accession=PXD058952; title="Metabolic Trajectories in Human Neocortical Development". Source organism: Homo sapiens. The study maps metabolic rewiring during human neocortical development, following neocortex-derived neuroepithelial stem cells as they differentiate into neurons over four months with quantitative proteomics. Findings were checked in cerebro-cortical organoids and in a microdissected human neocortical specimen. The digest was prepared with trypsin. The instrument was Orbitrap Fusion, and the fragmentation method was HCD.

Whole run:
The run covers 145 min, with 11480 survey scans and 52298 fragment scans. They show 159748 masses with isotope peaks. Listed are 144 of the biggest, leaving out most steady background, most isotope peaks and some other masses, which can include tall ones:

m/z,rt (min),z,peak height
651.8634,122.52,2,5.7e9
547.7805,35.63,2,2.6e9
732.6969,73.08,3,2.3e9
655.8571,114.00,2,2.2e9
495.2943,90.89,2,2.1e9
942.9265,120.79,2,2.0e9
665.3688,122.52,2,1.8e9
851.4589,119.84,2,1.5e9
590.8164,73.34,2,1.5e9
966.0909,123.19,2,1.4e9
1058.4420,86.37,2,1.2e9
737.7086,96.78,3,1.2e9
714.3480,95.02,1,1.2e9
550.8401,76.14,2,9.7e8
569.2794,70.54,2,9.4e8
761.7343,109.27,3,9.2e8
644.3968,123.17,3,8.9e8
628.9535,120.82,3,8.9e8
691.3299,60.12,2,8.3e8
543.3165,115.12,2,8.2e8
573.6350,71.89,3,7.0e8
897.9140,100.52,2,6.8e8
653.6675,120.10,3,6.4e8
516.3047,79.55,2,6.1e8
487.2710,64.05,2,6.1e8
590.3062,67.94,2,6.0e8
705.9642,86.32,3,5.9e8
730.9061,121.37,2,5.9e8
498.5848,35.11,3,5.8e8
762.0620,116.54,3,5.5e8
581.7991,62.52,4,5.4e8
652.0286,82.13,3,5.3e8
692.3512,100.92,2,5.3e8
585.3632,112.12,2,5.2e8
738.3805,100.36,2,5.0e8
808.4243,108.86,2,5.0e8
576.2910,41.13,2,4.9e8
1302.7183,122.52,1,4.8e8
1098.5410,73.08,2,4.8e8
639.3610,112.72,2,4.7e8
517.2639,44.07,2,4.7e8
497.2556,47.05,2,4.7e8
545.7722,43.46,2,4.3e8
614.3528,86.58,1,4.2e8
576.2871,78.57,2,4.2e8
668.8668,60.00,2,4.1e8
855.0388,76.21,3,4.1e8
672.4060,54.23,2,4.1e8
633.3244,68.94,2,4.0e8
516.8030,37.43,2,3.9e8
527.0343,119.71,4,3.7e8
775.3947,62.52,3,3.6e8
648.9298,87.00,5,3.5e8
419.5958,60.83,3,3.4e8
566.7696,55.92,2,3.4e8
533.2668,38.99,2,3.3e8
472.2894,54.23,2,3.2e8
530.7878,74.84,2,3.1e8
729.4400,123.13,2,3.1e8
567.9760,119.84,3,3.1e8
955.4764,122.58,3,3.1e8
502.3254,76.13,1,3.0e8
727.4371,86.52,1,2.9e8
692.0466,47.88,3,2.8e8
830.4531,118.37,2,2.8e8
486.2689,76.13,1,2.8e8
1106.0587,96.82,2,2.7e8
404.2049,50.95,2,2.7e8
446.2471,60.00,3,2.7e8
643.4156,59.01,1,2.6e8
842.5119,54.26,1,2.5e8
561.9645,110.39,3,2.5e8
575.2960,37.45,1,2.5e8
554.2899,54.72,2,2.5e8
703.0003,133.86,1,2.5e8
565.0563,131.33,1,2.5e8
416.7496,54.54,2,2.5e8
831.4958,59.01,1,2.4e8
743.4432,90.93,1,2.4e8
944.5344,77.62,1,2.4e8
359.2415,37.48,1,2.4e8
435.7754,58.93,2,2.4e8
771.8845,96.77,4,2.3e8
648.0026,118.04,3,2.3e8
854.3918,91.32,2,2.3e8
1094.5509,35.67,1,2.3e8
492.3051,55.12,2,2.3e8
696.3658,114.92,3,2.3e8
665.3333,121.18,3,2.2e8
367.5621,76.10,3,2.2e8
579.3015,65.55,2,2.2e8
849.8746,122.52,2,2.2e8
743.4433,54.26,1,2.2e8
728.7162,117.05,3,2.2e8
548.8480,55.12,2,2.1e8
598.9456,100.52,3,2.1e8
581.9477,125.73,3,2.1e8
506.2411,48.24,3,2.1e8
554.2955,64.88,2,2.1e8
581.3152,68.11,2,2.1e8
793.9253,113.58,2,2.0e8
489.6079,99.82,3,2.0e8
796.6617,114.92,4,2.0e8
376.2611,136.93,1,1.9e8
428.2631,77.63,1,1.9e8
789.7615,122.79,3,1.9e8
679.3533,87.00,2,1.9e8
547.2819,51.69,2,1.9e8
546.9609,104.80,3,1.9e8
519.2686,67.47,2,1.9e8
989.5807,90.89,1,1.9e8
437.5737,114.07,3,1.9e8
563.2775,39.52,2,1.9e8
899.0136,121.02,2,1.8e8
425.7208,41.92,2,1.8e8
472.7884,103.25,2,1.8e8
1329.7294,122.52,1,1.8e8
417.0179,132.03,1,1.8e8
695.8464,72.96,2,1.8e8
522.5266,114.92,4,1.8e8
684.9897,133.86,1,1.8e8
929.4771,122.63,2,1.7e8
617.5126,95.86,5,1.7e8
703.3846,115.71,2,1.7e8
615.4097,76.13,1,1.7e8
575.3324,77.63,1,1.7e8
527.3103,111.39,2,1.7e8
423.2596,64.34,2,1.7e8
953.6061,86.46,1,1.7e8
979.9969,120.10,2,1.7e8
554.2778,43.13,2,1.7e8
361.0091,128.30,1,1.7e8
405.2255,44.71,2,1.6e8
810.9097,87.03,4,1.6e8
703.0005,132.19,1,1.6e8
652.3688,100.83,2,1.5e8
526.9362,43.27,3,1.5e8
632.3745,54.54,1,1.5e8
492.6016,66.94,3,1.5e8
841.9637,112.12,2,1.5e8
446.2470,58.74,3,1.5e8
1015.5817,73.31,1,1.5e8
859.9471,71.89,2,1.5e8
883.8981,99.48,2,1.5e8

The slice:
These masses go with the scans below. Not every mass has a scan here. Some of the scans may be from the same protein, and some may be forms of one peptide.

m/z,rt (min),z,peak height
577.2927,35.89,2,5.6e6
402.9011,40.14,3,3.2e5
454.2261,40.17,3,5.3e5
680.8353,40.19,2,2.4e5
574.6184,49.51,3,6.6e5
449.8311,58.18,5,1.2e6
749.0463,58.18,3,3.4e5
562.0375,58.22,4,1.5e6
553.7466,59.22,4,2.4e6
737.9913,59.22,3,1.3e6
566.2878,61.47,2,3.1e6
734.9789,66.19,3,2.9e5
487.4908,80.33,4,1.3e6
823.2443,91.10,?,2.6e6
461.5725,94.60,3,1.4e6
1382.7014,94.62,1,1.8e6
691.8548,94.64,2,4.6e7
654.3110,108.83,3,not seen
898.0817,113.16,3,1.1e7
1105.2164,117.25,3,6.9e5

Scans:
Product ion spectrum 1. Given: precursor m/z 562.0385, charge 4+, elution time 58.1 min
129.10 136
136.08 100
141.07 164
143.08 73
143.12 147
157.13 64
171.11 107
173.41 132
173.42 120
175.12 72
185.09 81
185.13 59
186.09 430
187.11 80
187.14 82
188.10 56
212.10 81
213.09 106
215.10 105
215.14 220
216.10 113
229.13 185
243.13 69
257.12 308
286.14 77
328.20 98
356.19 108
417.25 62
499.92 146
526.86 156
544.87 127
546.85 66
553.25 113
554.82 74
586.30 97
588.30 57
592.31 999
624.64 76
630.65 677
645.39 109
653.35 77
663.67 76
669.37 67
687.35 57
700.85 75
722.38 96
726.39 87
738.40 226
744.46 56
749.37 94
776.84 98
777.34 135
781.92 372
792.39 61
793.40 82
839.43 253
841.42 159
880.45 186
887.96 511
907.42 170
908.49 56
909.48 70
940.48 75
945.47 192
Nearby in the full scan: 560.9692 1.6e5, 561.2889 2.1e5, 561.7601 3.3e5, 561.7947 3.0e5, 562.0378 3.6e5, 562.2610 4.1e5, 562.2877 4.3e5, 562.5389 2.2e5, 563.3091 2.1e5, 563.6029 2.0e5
Top candidate: GGAAVDPDSGLEHSAHVLEK(+14.02)GGK
Chance of being right: 0.30
Lower-ranked matches: -
Protein: Poly [ADP-ribose] polymerase 1 (PARP1, P09874), if the peptide is right
Peak labels:
129.10 136 y1-H2O
136.08 100 unassigned
141.07 164 unassigned
143.08 73 internal-AA
143.12 147 internal-AV-CO
157.13 64 unassigned
171.11 107 internal-AV
173.41 132 unassigned
173.42 120 unassigned
175.12 72 unassigned
185.09 81 internal-DP-CO
185.13 59 unassigned
186.09 430 b3
187.11 80 y2-NH3
187.14 82 unassigned
188.10 56 unassigned
212.10 81 unassigned
213.09 106 internal-DP
215.10 105 internal-VD
215.14 220 internal-LE-CO
216.10 113 unassigned
229.13 185 a4
243.13 69 internal-LE
257.12 308 b4
286.14 77 internal-AVD
328.20 98 a5
356.19 108 b5
417.25 62 unassigned
499.92 146 unassigned
526.86 156 unassigned
544.87 127 unassigned
546.85 66 unassigned
553.25 113 unassigned
554.82 74 unassigned
586.30 97 unassigned
588.30 57 unassigned
592.31 999 y17+++
624.64 76 unassigned
630.65 677 y18+++
645.39 109 y6
653.35 77 y12++
663.67 76 y19+++
669.37 67 unassigned
687.35 57 y20+++
700.85 75 unassigned
722.38 96 unassigned
726.39 87 unassigned
738.40 226 y14++
744.46 56 y7
749.37 94 unassigned
776.84 98 unassigned
777.34 135 unassigned
781.92 372 y15++
792.39 61 unassigned
793.40 82 unassigned
839.43 253 y16++
841.42 159 unassigned
880.45 186 unassigned
887.96 511 y17++
907.42 170 unassigned
908.49 56 unassigned
909.48 70 unassigned
940.48 75 unassigned
945.47 192 y18++

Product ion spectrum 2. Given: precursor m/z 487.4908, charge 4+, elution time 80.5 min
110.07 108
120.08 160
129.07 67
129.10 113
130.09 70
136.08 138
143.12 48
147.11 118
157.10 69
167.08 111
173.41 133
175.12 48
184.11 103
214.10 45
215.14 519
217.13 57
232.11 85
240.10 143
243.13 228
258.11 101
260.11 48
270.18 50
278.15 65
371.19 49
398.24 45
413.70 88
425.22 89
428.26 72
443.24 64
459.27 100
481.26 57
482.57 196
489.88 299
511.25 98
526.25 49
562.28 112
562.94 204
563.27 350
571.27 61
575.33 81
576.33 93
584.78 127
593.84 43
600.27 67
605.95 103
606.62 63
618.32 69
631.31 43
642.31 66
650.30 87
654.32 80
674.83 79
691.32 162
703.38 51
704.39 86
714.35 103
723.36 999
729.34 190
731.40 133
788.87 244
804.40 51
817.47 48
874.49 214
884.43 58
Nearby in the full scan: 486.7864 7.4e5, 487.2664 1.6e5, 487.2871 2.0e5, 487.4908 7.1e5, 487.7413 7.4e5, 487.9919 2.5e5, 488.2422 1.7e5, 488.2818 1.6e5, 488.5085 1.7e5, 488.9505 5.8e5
Top candidate: LEQMPSK(+14.02)EDAIEHFMK
Chance of being right: 0.70
Lower-ranked matches: LEQMPSKE(+14.02)DAIEHFMK [0.10]; LEQMPSKED(+14.02)AIEHFMK [0.10]
Protein: Poly [ADP-ribose] polymerase 1 (PARP1, P09874)
Peak labels (top candidate):
110.07 108 immonium H
120.08 160 immonium F
129.07 67 unassigned
129.10 113 y1-H2O
130.09 70 y1-NH3
136.08 138 unassigned
143.12 48 unassigned
147.11 118 y1
157.10 69 unassigned
167.08 111 unassigned
173.41 133 unassigned
175.12 48 unassigned
184.11 103 unassigned
214.10 45 unassigned
215.14 519 a2
217.13 57 unassigned
232.11 85 internal-QM-CO
240.10 143 internal-EQ-H2O
243.13 228 b2
258.11 101 internal-EQ
260.11 48 internal-QM
270.18 50 unassigned
278.15 65 y2
371.19 49 b3
398.24 45 unassigned
413.70 88 unassigned
425.22 89 y3
428.26 72 unassigned
443.24 64 unassigned
459.27 100 unassigned
481.26 57 unassigned
482.57 196 y12+++
489.88 299 unassigned
511.25 98 unassigned
526.25 49 y13+++
562.28 112 y4
562.94 204 unassigned
563.27 350 b10-H2O++
571.27 61 internal-PSK(+14.02)ED
575.33 81 unassigned
576.33 93 unassigned
584.78 127 unassigned
593.84 43 unassigned
600.27 67 unassigned
605.95 103 unassigned
606.62 63 unassigned
618.32 69 unassigned
631.31 43 y10++
642.31 66 internal-PSK(+14.02)EDA
650.30 87 unassigned
654.32 80 unassigned
674.83 79 y11++
691.32 162 y5
703.38 51 unassigned
704.39 86 unassigned
714.35 103 y12-H2O++
723.36 999 y12++
729.34 190 unassigned
731.40 133 unassigned
788.87 244 y13++
804.40 51 y6
817.47 48 unassigned
874.49 214 unassigned
884.43 58 unassigned

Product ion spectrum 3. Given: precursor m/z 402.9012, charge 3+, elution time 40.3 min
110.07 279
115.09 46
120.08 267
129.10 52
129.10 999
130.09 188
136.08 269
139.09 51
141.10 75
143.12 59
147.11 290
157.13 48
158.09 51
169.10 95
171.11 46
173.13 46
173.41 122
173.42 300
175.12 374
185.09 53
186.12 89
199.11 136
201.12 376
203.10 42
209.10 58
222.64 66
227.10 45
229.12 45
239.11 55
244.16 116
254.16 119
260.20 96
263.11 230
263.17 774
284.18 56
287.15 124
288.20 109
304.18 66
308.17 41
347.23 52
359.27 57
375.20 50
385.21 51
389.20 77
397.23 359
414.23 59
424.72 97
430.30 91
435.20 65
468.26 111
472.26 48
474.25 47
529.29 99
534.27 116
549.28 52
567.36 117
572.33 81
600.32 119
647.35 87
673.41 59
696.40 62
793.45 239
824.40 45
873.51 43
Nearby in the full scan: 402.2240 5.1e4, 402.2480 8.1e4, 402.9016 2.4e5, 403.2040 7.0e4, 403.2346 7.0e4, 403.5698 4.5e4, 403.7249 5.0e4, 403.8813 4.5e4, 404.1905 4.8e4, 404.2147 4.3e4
Top candidate: GKDLPEHAVLK
Chance of being right: 0.99
Lower-ranked matches: -
Protein: Heterogeneous nuclear ribonucleoprotein U (HNRNPU, Q00839)
Peak labels:
110.07 279 immonium H
115.09 46 unassigned
120.08 267 unassigned
129.10 52 unassigned
129.10 999 y1-H2O
130.09 188 y1-NH3
136.08 269 unassigned
139.09 51 unassigned
141.10 75 unassigned
143.12 59 unassigned
147.11 290 y1
157.13 48 unassigned
158.09 51 unassigned
169.10 95 b2-NH3
171.11 46 unassigned
173.13 46 unassigned
173.41 122 unassigned
173.42 300 unassigned
175.12 374 unassigned
185.09 53 unassigned
186.12 89 b2
199.11 136 b4-NH3++
201.12 376 unassigned
203.10 42 unassigned
209.10 58 unassigned
222.64 66 unassigned
227.10 45 unassigned
229.12 45 unassigned
239.11 55 unassigned
244.16 116 unassigned
254.16 119 unassigned
260.20 96 y2
263.11 230 unassigned
263.17 774 unassigned
284.18 56 y5++
287.15 124 unassigned
288.20 109 unassigned
304.18 66 unassigned
308.17 41 internal-HAV
347.23 52 unassigned
359.27 57 y3
375.20 50 unassigned
385.21 51 unassigned
389.20 77 b7++
397.23 359 y7++
414.23 59 b4
424.72 97 b8++
430.30 91 y4
435.20 65 internal-PEHA
468.26 111 unassigned
472.26 48 unassigned
474.25 47 b9++
529.29 99 unassigned
534.27 116 internal-PEHAV
549.28 52 unassigned
567.36 117 y5
572.33 81 unassigned
600.32 119 unassigned
647.35 87 internal-PEHAVL
673.41 59 unassigned
696.40 62 y6
793.45 239 y7
824.40 45 unassigned
873.51 43 unassigned

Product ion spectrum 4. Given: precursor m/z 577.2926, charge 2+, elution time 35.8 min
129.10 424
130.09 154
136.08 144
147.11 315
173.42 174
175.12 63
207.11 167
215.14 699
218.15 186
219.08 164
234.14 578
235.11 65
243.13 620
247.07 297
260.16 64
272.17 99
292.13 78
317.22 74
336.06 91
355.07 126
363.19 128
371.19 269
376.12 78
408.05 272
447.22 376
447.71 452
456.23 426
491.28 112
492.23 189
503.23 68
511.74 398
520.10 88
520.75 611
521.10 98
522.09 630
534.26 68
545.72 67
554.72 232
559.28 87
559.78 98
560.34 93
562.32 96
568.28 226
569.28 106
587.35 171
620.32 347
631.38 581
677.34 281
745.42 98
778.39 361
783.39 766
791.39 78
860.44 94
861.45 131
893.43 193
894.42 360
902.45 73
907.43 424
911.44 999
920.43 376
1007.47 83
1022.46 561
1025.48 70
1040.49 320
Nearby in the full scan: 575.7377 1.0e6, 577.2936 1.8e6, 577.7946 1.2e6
Top candidate: LEQYKEESK
Chance of being right: 0.99
Lower-ranked matches: -
Protein: Heterogeneous nuclear ribonucleoprotein U (HNRNPU, Q00839)
Peak labels:
129.10 424 y1-H2O
130.09 154 y1-NH3
136.08 144 immonium Y
147.11 315 y1
173.42 174 unassigned
175.12 63 unassigned
207.11 167 unassigned
215.14 699 a2
218.15 186 unassigned
219.08 164 unassigned
234.14 578 y2
235.11 65 unassigned
243.13 620 b2
247.07 297 unassigned
260.16 64 unassigned
272.17 99 unassigned
292.13 78 internal-QY
317.22 74 unassigned
336.06 91 unassigned
355.07 126 unassigned
363.19 128 y3
371.19 269 b3
376.12 78 unassigned
408.05 272 unassigned
447.22 376 y7-H2O++
447.71 452 y7-NH3++
456.23 426 y7++
491.28 112 unassigned
492.23 189 y4
503.23 68 unassigned
511.74 398 y8-H2O++
520.10 88 unassigned
520.75 611 y8++
521.10 98 unassigned
522.09 630 unassigned
534.26 68 b4
545.72 67 unassigned
554.72 232 unassigned
559.28 87 unassigned
559.78 98 unassigned
560.34 93 unassigned
562.32 96 unassigned
568.28 226 parent-H2O++
569.28 106 unassigned
587.35 171 unassigned
620.32 347 y5
631.38 581 unassigned
677.34 281 unassigned
745.42 98 unassigned
778.39 361 unassigned
783.39 766 y6
791.39 78 b6
860.44 94 unassigned
861.45 131 unassigned
893.43 193 y7-H2O
894.42 360 y7-NH3
902.45 73 unassigned
907.43 424 unassigned
911.44 999 y7
920.43 376 b7
1007.47 83 b8
1022.46 561 unassigned
1025.48 70 unassigned
1040.49 320 y8

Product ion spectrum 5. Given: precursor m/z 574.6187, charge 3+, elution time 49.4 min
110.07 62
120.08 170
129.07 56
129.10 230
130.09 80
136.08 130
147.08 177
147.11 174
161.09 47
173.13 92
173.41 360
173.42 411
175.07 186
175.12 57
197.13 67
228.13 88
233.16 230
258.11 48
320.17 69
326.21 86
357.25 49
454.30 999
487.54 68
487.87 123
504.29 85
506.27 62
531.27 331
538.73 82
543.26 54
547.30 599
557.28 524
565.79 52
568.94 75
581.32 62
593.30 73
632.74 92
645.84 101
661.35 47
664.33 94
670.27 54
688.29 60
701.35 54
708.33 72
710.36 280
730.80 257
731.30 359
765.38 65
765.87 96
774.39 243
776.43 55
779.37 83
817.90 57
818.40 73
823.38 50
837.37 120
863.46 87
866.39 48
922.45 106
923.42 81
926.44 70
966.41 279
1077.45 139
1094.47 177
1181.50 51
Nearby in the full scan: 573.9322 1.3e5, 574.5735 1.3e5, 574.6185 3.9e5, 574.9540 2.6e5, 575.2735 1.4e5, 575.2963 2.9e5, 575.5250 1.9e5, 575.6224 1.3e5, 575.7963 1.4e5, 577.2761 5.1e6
Top candidate: SSQEEVRSYSDPPLK
Chance of being right: 0.99
Lower-ranked matches: -
Protein: Heterogeneous nuclear ribonucleoprotein F (HNRNPF, P52597)
Peak labels:
110.07 62 unassigned
120.08 170 unassigned
129.07 56 unassigned
129.10 230 y1-H2O
130.09 80 y1-NH3
136.08 130 immonium Y
147.08 177 a2
147.11 174 y1
161.09 47 unassigned
173.13 92 unassigned
173.41 360 unassigned
173.42 411 unassigned
175.07 186 b2
175.12 57 unassigned
197.13 67 unassigned
228.13 88 unassigned
233.16 230 unassigned
258.11 48 unassigned
320.17 69 y6-NH3++
326.21 86 unassigned
357.25 49 y3
454.30 999 y4
487.54 68 unassigned
487.87 123 unassigned
504.29 85 unassigned
506.27 62 internal-VRSY
531.27 331 unassigned
538.73 82 unassigned
543.26 54 unassigned
547.30 599 unassigned
557.28 524 unassigned
565.79 52 unassigned
568.94 75 parent-NH3+++
581.32 62 y10++
593.30 73 unassigned
632.74 92 unassigned
645.84 101 y11++
661.35 47 unassigned
664.33 94 unassigned
670.27 54 unassigned
688.29 60 unassigned
701.35 54 y12-H2O++
708.33 72 unassigned
710.36 280 y12++
730.80 257 unassigned
731.30 359 unassigned
765.38 65 y13-H2O++
765.87 96 y13-NH3++
774.39 243 y13++
776.43 55 unassigned
779.37 83 b14-H2O++
817.90 57 y14++
818.40 73 unassigned
823.38 50 unassigned
837.37 120 unassigned
863.46 87 unassigned
866.39 48 unassigned
922.45 106 unassigned
923.42 81 unassigned
926.44 70 unassigned
966.41 279 unassigned
1077.45 139 unassigned
1094.47 177 unassigned
1181.50 51 unassigned

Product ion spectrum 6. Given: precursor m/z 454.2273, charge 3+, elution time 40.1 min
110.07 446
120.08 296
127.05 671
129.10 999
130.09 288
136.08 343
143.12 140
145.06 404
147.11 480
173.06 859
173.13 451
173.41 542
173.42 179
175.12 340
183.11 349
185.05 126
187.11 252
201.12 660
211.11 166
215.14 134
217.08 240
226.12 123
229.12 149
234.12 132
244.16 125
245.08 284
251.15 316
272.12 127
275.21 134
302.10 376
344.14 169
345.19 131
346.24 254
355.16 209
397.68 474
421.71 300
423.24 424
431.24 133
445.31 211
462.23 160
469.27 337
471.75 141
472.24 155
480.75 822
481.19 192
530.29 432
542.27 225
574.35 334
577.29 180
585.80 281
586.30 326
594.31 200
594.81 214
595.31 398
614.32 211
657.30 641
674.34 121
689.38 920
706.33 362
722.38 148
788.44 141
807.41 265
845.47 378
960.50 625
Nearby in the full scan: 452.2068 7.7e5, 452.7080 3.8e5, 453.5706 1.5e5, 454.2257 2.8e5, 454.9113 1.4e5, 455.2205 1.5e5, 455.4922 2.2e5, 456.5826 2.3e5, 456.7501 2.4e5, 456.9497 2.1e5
Top candidate: GDEVDGVDEVAKK
Chance of being right: 0.99
Lower-ranked matches: -
Protein: Poly [ADP-ribose] polymerase 1 (PARP1, P09874)
Peak labels:
110.07 446 unassigned
120.08 296 unassigned
127.05 671 unassigned
129.10 999 y1-H2O
130.09 288 y1-NH3
136.08 343 unassigned
143.12 140 unassigned
145.06 404 a2
147.11 480 y1
173.06 859 b2
173.13 451 unassigned
173.41 542 unassigned
173.42 179 unassigned
175.12 340 unassigned
183.11 349 unassigned
185.05 126 unassigned
187.11 252 unassigned
201.12 660 internal-EV-CO
211.11 166 internal-EV-H2O
215.14 134 unassigned
217.08 240 internal-DE-CO
226.12 123 unassigned
229.12 149 internal-EV
234.12 132 unassigned
244.16 125 unassigned
245.08 284 internal-DE
251.15 316 unassigned
272.12 127 internal-VDG
275.21 134 y2
302.10 376 b3
344.14 169 internal-DEV
345.19 131 y6++
346.24 254 y3
355.16 209 unassigned
397.68 474 unassigned
421.71 300 unassigned
423.24 424 y8++
431.24 133 unassigned
445.31 211 y4
462.23 160 unassigned
469.27 337 unassigned
471.75 141 y9-H2O++
472.24 155 y9-NH3++
480.75 822 y9++
481.19 192 unassigned
530.29 432 y10++
542.27 225 unassigned
574.35 334 y5
577.29 180 unassigned
585.80 281 y11-H2O++
586.30 326 y11-H2O++ isotope
594.31 200 unassigned
594.81 214 y11++
595.31 398 unassigned
614.32 211 unassigned
657.30 641 unassigned
674.34 121 unassigned
689.38 920 y6
706.33 362 unassigned
722.38 148 unassigned
788.44 141 y7
807.41 265 unassigned
845.47 378 y8
960.50 625 y9

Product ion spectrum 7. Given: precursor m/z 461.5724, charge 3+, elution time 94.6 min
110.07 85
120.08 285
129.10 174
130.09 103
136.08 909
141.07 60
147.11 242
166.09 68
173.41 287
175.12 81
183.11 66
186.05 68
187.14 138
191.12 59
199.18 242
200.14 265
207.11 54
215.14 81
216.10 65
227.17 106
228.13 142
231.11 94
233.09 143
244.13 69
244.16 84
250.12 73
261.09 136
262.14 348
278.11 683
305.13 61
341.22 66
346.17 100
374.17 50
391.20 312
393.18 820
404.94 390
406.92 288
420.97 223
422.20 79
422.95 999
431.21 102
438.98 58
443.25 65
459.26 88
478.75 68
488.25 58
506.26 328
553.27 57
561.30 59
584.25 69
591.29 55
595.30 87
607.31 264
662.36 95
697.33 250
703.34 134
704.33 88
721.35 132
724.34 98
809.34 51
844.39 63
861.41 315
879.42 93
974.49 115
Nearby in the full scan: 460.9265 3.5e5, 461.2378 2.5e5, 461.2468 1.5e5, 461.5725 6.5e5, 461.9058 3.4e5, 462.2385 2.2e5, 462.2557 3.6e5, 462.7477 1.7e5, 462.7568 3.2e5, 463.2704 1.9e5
Top candidate: YNILGTNTIMDK
Chance of being right: 0.99
Lower-ranked matches: -
Protein: Heterogeneous nuclear ribonucleoprotein U (HNRNPU, Q00839)
Peak labels:
110.07 85 unassigned
120.08 285 unassigned
129.10 174 y1-H2O
130.09 103 y1-NH3
136.08 909 immonium Y
141.07 60 unassigned
147.11 242 y1
166.09 68 unassigned
173.41 287 unassigned
175.12 81 unassigned
183.11 66 unassigned
186.05 68 unassigned
187.14 138 internal-TI-CO
191.12 59 unassigned
199.18 242 internal-IL-CO
200.14 265 internal-NI-CO
207.11 54 unassigned
215.14 81 internal-TI
216.10 65 internal-TN
227.17 106 internal-IL
228.13 142 internal-NI
231.11 94 unassigned
233.09 143 unassigned
244.13 69 y2-H2O
244.16 84 unassigned
250.12 73 a2
261.09 136 b2-NH3
262.14 348 y2
278.11 683 b2
305.13 61 unassigned
341.22 66 internal-NIL
346.17 100 unassigned
374.17 50 b3-NH3
391.20 312 b3
393.18 820 y3
404.94 390 unassigned
406.92 288 unassigned
420.97 223 unassigned
422.20 79 unassigned
422.95 999 unassigned
431.21 102 y8-H2O++
438.98 58 unassigned
443.25 65 unassigned
459.26 88 unassigned
478.75 68 unassigned
488.25 58 y4-H2O
506.26 328 y4
553.27 57 unassigned
561.30 59 b5
584.25 69 unassigned
591.29 55 unassigned
595.30 87 unassigned
607.31 264 y5
662.36 95 unassigned
697.33 250 unassigned
703.34 134 y6-H2O
704.33 88 unassigned
721.35 132 y6
724.34 98 unassigned
809.34 51 unassigned
844.39 63 unassigned
861.41 315 y8-H2O
879.42 93 y8
974.49 115 y9-H2O

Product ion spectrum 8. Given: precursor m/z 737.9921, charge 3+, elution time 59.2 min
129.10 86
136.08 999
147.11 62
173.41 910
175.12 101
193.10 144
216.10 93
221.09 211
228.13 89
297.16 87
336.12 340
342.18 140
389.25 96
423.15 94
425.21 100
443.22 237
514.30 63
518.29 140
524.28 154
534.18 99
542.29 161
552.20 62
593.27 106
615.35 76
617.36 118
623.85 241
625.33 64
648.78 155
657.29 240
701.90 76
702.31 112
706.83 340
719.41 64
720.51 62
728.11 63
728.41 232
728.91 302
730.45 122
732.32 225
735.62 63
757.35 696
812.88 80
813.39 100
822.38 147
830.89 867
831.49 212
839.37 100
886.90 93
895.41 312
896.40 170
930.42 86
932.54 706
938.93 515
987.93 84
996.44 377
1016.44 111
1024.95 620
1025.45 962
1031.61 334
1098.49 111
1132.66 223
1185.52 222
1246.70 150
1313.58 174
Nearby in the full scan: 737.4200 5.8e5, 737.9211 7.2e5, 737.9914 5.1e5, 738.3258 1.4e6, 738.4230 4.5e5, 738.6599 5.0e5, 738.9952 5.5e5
Top candidate: YGDSEFTVQSTTGHC(+57.02)VHMR
Chance of being right: 0.99
Lower-ranked matches: -
Protein: Heterogeneous nuclear ribonucleoprotein F (HNRNPF, P52597)
Peak labels:
129.10 86 unassigned
136.08 999 immonium Y
147.11 62 unassigned
173.41 910 unassigned
175.12 101 y1
193.10 144 a2
216.10 93 internal-QS
221.09 211 b2
228.13 89 unassigned
297.16 87 unassigned
336.12 340 b3
342.18 140 unassigned
389.25 96 unassigned
423.15 94 b4
425.21 100 unassigned
443.22 237 y3
514.30 63 unassigned
518.29 140 unassigned
524.28 154 unassigned
534.18 99 b5-H2O
542.29 161 y4
552.20 62 b5
593.27 106 y10++
615.35 76 unassigned
617.36 118 unassigned
623.85 241 unassigned
625.33 64 unassigned
648.78 155 y11-NH3++
657.29 240 y11++
701.90 76 unassigned
702.31 112 y5
706.83 340 y12++
719.41 64 unassigned
720.51 62 unassigned
728.11 63 unassigned
728.41 232 unassigned
728.91 302 unassigned
730.45 122 unassigned
732.32 225 parent-NH3+++
735.62 63 unassigned
757.35 696 y13++
812.88 80 unassigned
813.39 100 unassigned
822.38 147 y14-NH3++
830.89 867 y14++
831.49 212 unassigned
839.37 100 y6
886.90 93 y15-NH3++
895.41 312 y15++
896.40 170 y7
930.42 86 y16-NH3++
932.54 706 unassigned
938.93 515 y16++
987.93 84 y17-NH3++
996.44 377 y17++
1016.44 111 y18-NH3++
1024.95 620 y18++
1025.45 962 y18++ isotope
1031.61 334 unassigned
1098.49 111 y9
1132.66 223 unassigned
1185.52 222 y10
1246.70 150 unassigned
1313.58 174 y11
Looks chimeric with: AGVNTVTTLVENKK, 2+, precursor 737.42. Ions: y1 147.11, b3 228.13, b4 342.18, y3 389.25, y4 518.29, y5 617.36, y6 730.45, y7 831.49, y8 932.54, y9 1031.61, y10 1132.66, y11 1246.70

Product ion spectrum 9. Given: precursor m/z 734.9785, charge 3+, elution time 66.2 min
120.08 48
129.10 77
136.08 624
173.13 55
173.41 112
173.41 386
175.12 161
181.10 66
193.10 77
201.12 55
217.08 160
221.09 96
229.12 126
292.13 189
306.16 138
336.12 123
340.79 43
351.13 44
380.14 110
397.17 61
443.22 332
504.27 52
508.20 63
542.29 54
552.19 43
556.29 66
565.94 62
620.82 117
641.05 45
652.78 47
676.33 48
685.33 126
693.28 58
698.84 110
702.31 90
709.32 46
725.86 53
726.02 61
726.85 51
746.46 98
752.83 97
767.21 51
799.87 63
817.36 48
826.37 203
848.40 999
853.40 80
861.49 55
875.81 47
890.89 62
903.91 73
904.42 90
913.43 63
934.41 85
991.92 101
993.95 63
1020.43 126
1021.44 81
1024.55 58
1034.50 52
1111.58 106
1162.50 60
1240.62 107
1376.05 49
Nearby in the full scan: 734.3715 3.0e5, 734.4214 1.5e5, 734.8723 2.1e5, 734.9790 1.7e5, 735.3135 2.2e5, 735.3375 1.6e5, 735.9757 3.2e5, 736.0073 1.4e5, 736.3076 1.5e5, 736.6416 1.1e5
Relative to scan 8, the neutral mass is about 9.04 Da lighter. Recurring here: scan 8's b2, b3, b5, y1, y3 and y4. Moved by the same mass, divided by the ion's charge: scan 8's y5 to 693.28, y11++ to 652.78, y12++ to 702.31, y13++ to 752.83, y14++ to 826.37.
Top candidate: YGDSEFTVQSTTGHC(+47.98)VHMR
Chance of being right: 0.90
Lower-ranked matches: -
Protein: Heterogeneous nuclear ribonucleoprotein F (HNRNPF, P52597)
Peak labels:
120.08 48 immonium F
129.10 77 unassigned
136.08 624 immonium Y
173.13 55 unassigned
173.41 112 unassigned
173.41 386 unassigned
175.12 161 y1
181.10 66 unassigned
193.10 77 a2
201.12 55 unassigned
217.08 160 unassigned
221.09 96 b2
229.12 126 unassigned
292.13 189 unassigned
306.16 138 y2
336.12 123 b3
340.79 43 unassigned
351.13 44 unassigned
380.14 110 unassigned
397.17 61 unassigned
443.22 332 y3
504.27 52 unassigned
508.20 63 unassigned
542.29 54 y4
552.19 43 b5
556.29 66 unassigned
565.94 62 unassigned
620.82 117 unassigned
641.05 45 unassigned
652.78 47 y11++
676.33 48 unassigned
685.33 126 unassigned
693.28 58 y5
698.84 110 unassigned
702.31 90 y12++
709.32 46 unassigned
725.86 53 unassigned
726.02 61 unassigned
726.85 51 unassigned
746.46 98 unassigned
752.83 97 y13++
767.21 51 unassigned
799.87 63 unassigned
817.36 48 y14-H2O++
826.37 203 y14++
848.40 999 unassigned
853.40 80 unassigned
861.49 55 unassigned
875.81 47 unassigned
890.89 62 y15++
903.91 73 unassigned
904.42 90 unassigned
913.43 63 unassigned
934.41 85 y16++
991.92 101 y17++
993.95 63 unassigned
1020.43 126 y18++
1021.44 81 unassigned
1024.55 58 unassigned
1034.50 52 unassigned
1111.58 106 unassigned
1162.50 60 unassigned
1240.62 107 unassigned
1376.05 49 unassigned

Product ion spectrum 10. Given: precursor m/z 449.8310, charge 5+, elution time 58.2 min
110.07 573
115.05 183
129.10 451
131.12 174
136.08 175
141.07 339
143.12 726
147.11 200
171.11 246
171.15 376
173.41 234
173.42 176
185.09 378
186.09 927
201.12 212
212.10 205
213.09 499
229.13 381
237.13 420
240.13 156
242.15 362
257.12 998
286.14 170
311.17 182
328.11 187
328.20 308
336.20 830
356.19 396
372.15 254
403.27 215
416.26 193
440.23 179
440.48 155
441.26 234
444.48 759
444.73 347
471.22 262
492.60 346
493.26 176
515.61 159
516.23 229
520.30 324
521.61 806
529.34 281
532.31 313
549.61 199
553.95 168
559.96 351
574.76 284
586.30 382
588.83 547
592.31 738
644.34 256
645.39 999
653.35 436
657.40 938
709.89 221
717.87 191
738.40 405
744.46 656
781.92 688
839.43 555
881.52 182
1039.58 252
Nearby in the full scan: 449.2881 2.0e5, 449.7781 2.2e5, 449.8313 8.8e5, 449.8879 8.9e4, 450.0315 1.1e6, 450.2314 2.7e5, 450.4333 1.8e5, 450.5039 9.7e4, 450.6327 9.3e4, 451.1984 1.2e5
Top candidate: GGAAVDPDSGLEHSAHVLEK(+14.02)GGK
Chance of being right: 0.85
Lower-ranked matches: -
Protein: Poly [ADP-ribose] polymerase 1 (PARP1, P09874)
Peak labels:
110.07 573 immonium H
115.05 183 b2
129.10 451 y1-H2O
131.12 174 unassigned
136.08 175 unassigned
141.07 339 unassigned
143.12 726 internal-AV-CO
147.11 200 y1
171.11 246 internal-AV
171.15 376 unassigned
173.41 234 unassigned
173.42 176 unassigned
185.09 378 internal-DP-CO
186.09 927 b3
201.12 212 unassigned
212.10 205 unassigned
213.09 499 internal-DP
229.13 381 a4
237.13 420 internal-HV
240.13 156 unassigned
242.15 362 internal-AAV
257.12 998 b4
286.14 170 internal-AVD
311.17 182 unassigned
328.11 187 internal-DPD
328.20 308 a5
336.20 830 unassigned
356.19 396 b5
372.15 254 unassigned
403.27 215 y4
416.26 193 unassigned
440.23 179 unassigned
440.48 155 unassigned
441.26 234 y8++
444.48 759 unassigned
444.73 347 unassigned
471.22 262 b6
492.60 346 y14+++
493.26 176 unassigned
515.61 159 unassigned
516.23 229 unassigned
520.30 324 y10++
521.61 806 y15+++
529.34 281 unassigned
532.31 313 y5
549.61 199 unassigned
553.95 168 unassigned
559.96 351 y16+++
574.76 284 unassigned
586.30 382 unassigned
588.83 547 y11++
592.31 738 y17+++
644.34 256 y12-H2O++
645.39 999 y6
653.35 436 y12++
657.40 938 unassigned
709.89 221 y13++
717.87 191 unassigned
738.40 405 y14++
744.46 656 y7
781.92 688 y15++
839.43 555 y16++
881.52 182 y8
1039.58 252 y10

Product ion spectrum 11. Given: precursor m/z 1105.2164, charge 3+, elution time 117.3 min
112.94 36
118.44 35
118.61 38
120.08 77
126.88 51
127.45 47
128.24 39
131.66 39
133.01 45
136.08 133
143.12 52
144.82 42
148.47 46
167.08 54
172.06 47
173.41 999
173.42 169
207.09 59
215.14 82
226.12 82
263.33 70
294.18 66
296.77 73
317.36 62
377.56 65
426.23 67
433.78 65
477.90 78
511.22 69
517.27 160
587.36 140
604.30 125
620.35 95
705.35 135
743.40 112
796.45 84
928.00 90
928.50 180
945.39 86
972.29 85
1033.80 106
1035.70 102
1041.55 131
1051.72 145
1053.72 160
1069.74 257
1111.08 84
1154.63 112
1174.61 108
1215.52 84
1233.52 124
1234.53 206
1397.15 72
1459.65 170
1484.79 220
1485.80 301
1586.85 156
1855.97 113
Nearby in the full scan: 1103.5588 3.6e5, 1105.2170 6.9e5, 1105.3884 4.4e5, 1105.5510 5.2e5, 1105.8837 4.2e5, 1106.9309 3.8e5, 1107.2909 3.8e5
Top candidate: FGAMGGGGPSAAGGGTPQPTATPTLN(+0.98)QLLTSPSSAR
Chance of being right: 0.45
Lower-ranked matches: FGAMGGGGPSAAGGGTPQPTATPTLNQ(+0.98)LLTSPSSAR [0.10]
Protein: AT-rich interactive domain-containing protein 1A (ARID1A, O14497), if the peptide is right
Peak labels (top candidate):
112.94 36 unassigned
118.44 35 unassigned
118.61 38 unassigned
120.08 77 immonium F
126.88 51 unassigned
127.45 47 unassigned
128.24 39 unassigned
131.66 39 unassigned
133.01 45 unassigned
136.08 133 unassigned
143.12 52 unassigned
144.82 42 unassigned
148.47 46 unassigned
167.08 54 unassigned
172.06 47 unassigned
173.41 999 unassigned
173.42 169 unassigned
207.09 59 unassigned
215.14 82 unassigned
226.12 82 unassigned
263.33 70 unassigned
294.18 66 unassigned
296.77 73 unassigned
317.36 62 unassigned
377.56 65 unassigned
426.23 67 unassigned
433.78 65 unassigned
477.90 78 unassigned
511.22 69 unassigned
517.27 160 y5
587.36 140 unassigned
604.30 125 y6
620.35 95 unassigned
705.35 135 y7
743.40 112 y14++
796.45 84 unassigned
928.00 90 unassigned
928.50 180 y18++
945.39 86 unassigned
972.29 85 unassigned
1033.80 106 unassigned
1035.70 102 unassigned
1041.55 131 y10-H2O
1051.72 145 unassigned
1053.72 160 unassigned
1069.74 257 unassigned
1111.08 84 y22-H2O++
1154.63 112 unassigned
1174.61 108 y11
1215.52 84 b16-H2O
1233.52 124 b16
1234.53 206 unassigned
1397.15 72 unassigned
1459.65 170 unassigned
1484.79 220 unassigned
1485.80 301 y14
1586.85 156 y15
1855.97 113 y18

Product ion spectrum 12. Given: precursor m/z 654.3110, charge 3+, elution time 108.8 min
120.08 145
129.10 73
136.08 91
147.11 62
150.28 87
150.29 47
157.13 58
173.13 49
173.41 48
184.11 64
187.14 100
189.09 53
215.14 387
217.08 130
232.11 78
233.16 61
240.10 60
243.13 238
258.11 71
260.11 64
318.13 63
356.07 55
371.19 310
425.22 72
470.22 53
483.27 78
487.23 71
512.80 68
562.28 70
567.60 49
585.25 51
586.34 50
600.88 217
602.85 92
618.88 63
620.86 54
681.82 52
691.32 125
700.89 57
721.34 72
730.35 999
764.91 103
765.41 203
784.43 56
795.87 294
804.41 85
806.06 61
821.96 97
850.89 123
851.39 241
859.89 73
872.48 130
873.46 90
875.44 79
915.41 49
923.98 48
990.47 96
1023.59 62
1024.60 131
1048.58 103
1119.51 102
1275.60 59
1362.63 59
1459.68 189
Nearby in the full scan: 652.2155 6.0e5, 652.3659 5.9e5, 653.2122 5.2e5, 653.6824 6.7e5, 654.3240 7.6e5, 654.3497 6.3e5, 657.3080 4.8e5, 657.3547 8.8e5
Top candidate: LEQMPSK(+27.99)EDAIEHFMK
Chance of being right: 0.90
Lower-ranked matches: -
Protein: Poly [ADP-ribose] polymerase 1 (PARP1, P09874)
Peak labels:
120.08 145 immonium F
129.10 73 y1-H2O
136.08 91 unassigned
147.11 62 y1
150.28 87 unassigned
150.29 47 unassigned
157.13 58 unassigned
173.13 49 unassigned
173.41 48 unassigned
184.11 64 unassigned
187.14 100 unassigned
189.09 53 unassigned
215.14 387 a2
217.08 130 unassigned
232.11 78 internal-QM-CO
233.16 61 unassigned
240.10 60 internal-EQ-H2O
243.13 238 b2
258.11 71 internal-EQ
260.11 64 internal-QM
318.13 63 unassigned
356.07 55 unassigned
371.19 310 b3
425.22 72 y3
470.22 53 internal-PSK(+27.99)E
483.27 78 unassigned
487.23 71 unassigned
512.80 68 unassigned
562.28 70 y4
567.60 49 unassigned
585.25 51 internal-PSK(+27.99)ED
586.34 50 unassigned
600.88 217 unassigned
602.85 92 unassigned
618.88 63 unassigned
620.86 54 unassigned
681.82 52 y11++
691.32 125 y5
700.89 57 unassigned
721.34 72 y12-H2O++
730.35 999 y12++
764.91 103 unassigned
765.41 203 unassigned
784.43 56 unassigned
795.87 294 y13++
804.41 85 y6
806.06 61 unassigned
821.96 97 unassigned
850.89 123 y14-H2O++
851.39 241 y14-NH3++
859.89 73 y14++
872.48 130 unassigned
873.46 90 unassigned
875.44 79 y7
915.41 49 y15-H2O++
923.98 48 unassigned
990.47 96 y8
1023.59 62 unassigned
1024.60 131 unassigned
1048.58 103 unassigned
1119.51 102 y9
1275.60 59 y10
1362.63 59 y11
1459.68 189 y12

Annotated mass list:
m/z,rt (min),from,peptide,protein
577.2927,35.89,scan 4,LEQYKEESK,HNRNPU
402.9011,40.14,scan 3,GKDLPEHAVLK,HNRNPU
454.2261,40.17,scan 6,GDEVDGVDEVAKK,PARP1
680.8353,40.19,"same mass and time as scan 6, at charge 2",GDEVDGVDEVAKK,PARP1
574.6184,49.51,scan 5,SSQEEVRSYSDPPLK,HNRNPF
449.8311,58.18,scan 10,GGAAVDPDSGLEHSAHVLEK(+14.02)GGK,PARP1
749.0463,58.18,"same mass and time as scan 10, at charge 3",GGAAVDPDSGLEHSAHVLEK(+14.02)GGK,PARP1
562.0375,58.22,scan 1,GGAAVDPDSGLEHSAHVLEK(+14.02)GGK (only a guess),"PARP1, if the peptide is right"
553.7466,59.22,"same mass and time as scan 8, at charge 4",YGDSEFTVQSTTGHC(+57.02)VHMR,HNRNPF
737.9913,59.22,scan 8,YGDSEFTVQSTTGHC(+57.02)VHMR,HNRNPF
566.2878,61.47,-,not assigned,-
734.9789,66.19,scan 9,YGDSEFTVQSTTGHC(+47.98)VHMR,HNRNPF
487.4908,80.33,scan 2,LEQMPSK(+14.02)EDAIEHFMK (site uncertain),PARP1
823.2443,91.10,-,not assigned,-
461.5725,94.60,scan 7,YNILGTNTIMDK,HNRNPU
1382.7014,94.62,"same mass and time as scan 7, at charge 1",YNILGTNTIMDK,HNRNPU
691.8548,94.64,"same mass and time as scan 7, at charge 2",YNILGTNTIMDK,HNRNPU
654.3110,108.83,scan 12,LEQMPSK(+27.99)EDAIEHFMK,PARP1
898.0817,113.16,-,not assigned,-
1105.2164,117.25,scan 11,FGAMGGGGPSAAGGGTPQPTATPTLN(+0.98)QLLTSPSSAR (only a guess),"ARID1A, if the peptide is right"

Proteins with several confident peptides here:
- Scans 2, 6, 10 and 12: 3 peptides of Poly [ADP-ribose] polymerase 1 (PARP1, P09874). These scans cover residues 210-222, 529-551 and 601-616 of its 1014 residues. Scan 1 may belong here too.
- Scans 3, 4 and 7: 3 peptides of Heterogeneous nuclear ribonucleoprotein U (HNRNPU, Q00839). These scans cover residues 525-536, 625-635 and 666-674 of its 825 residues.
- Scans 5, 8 and 9: 2 peptides of Heterogeneous nuclear ribonucleoprotein F (HNRNPF, P52597). These scans cover residues 186-200 and 276-294 of its 415 residues.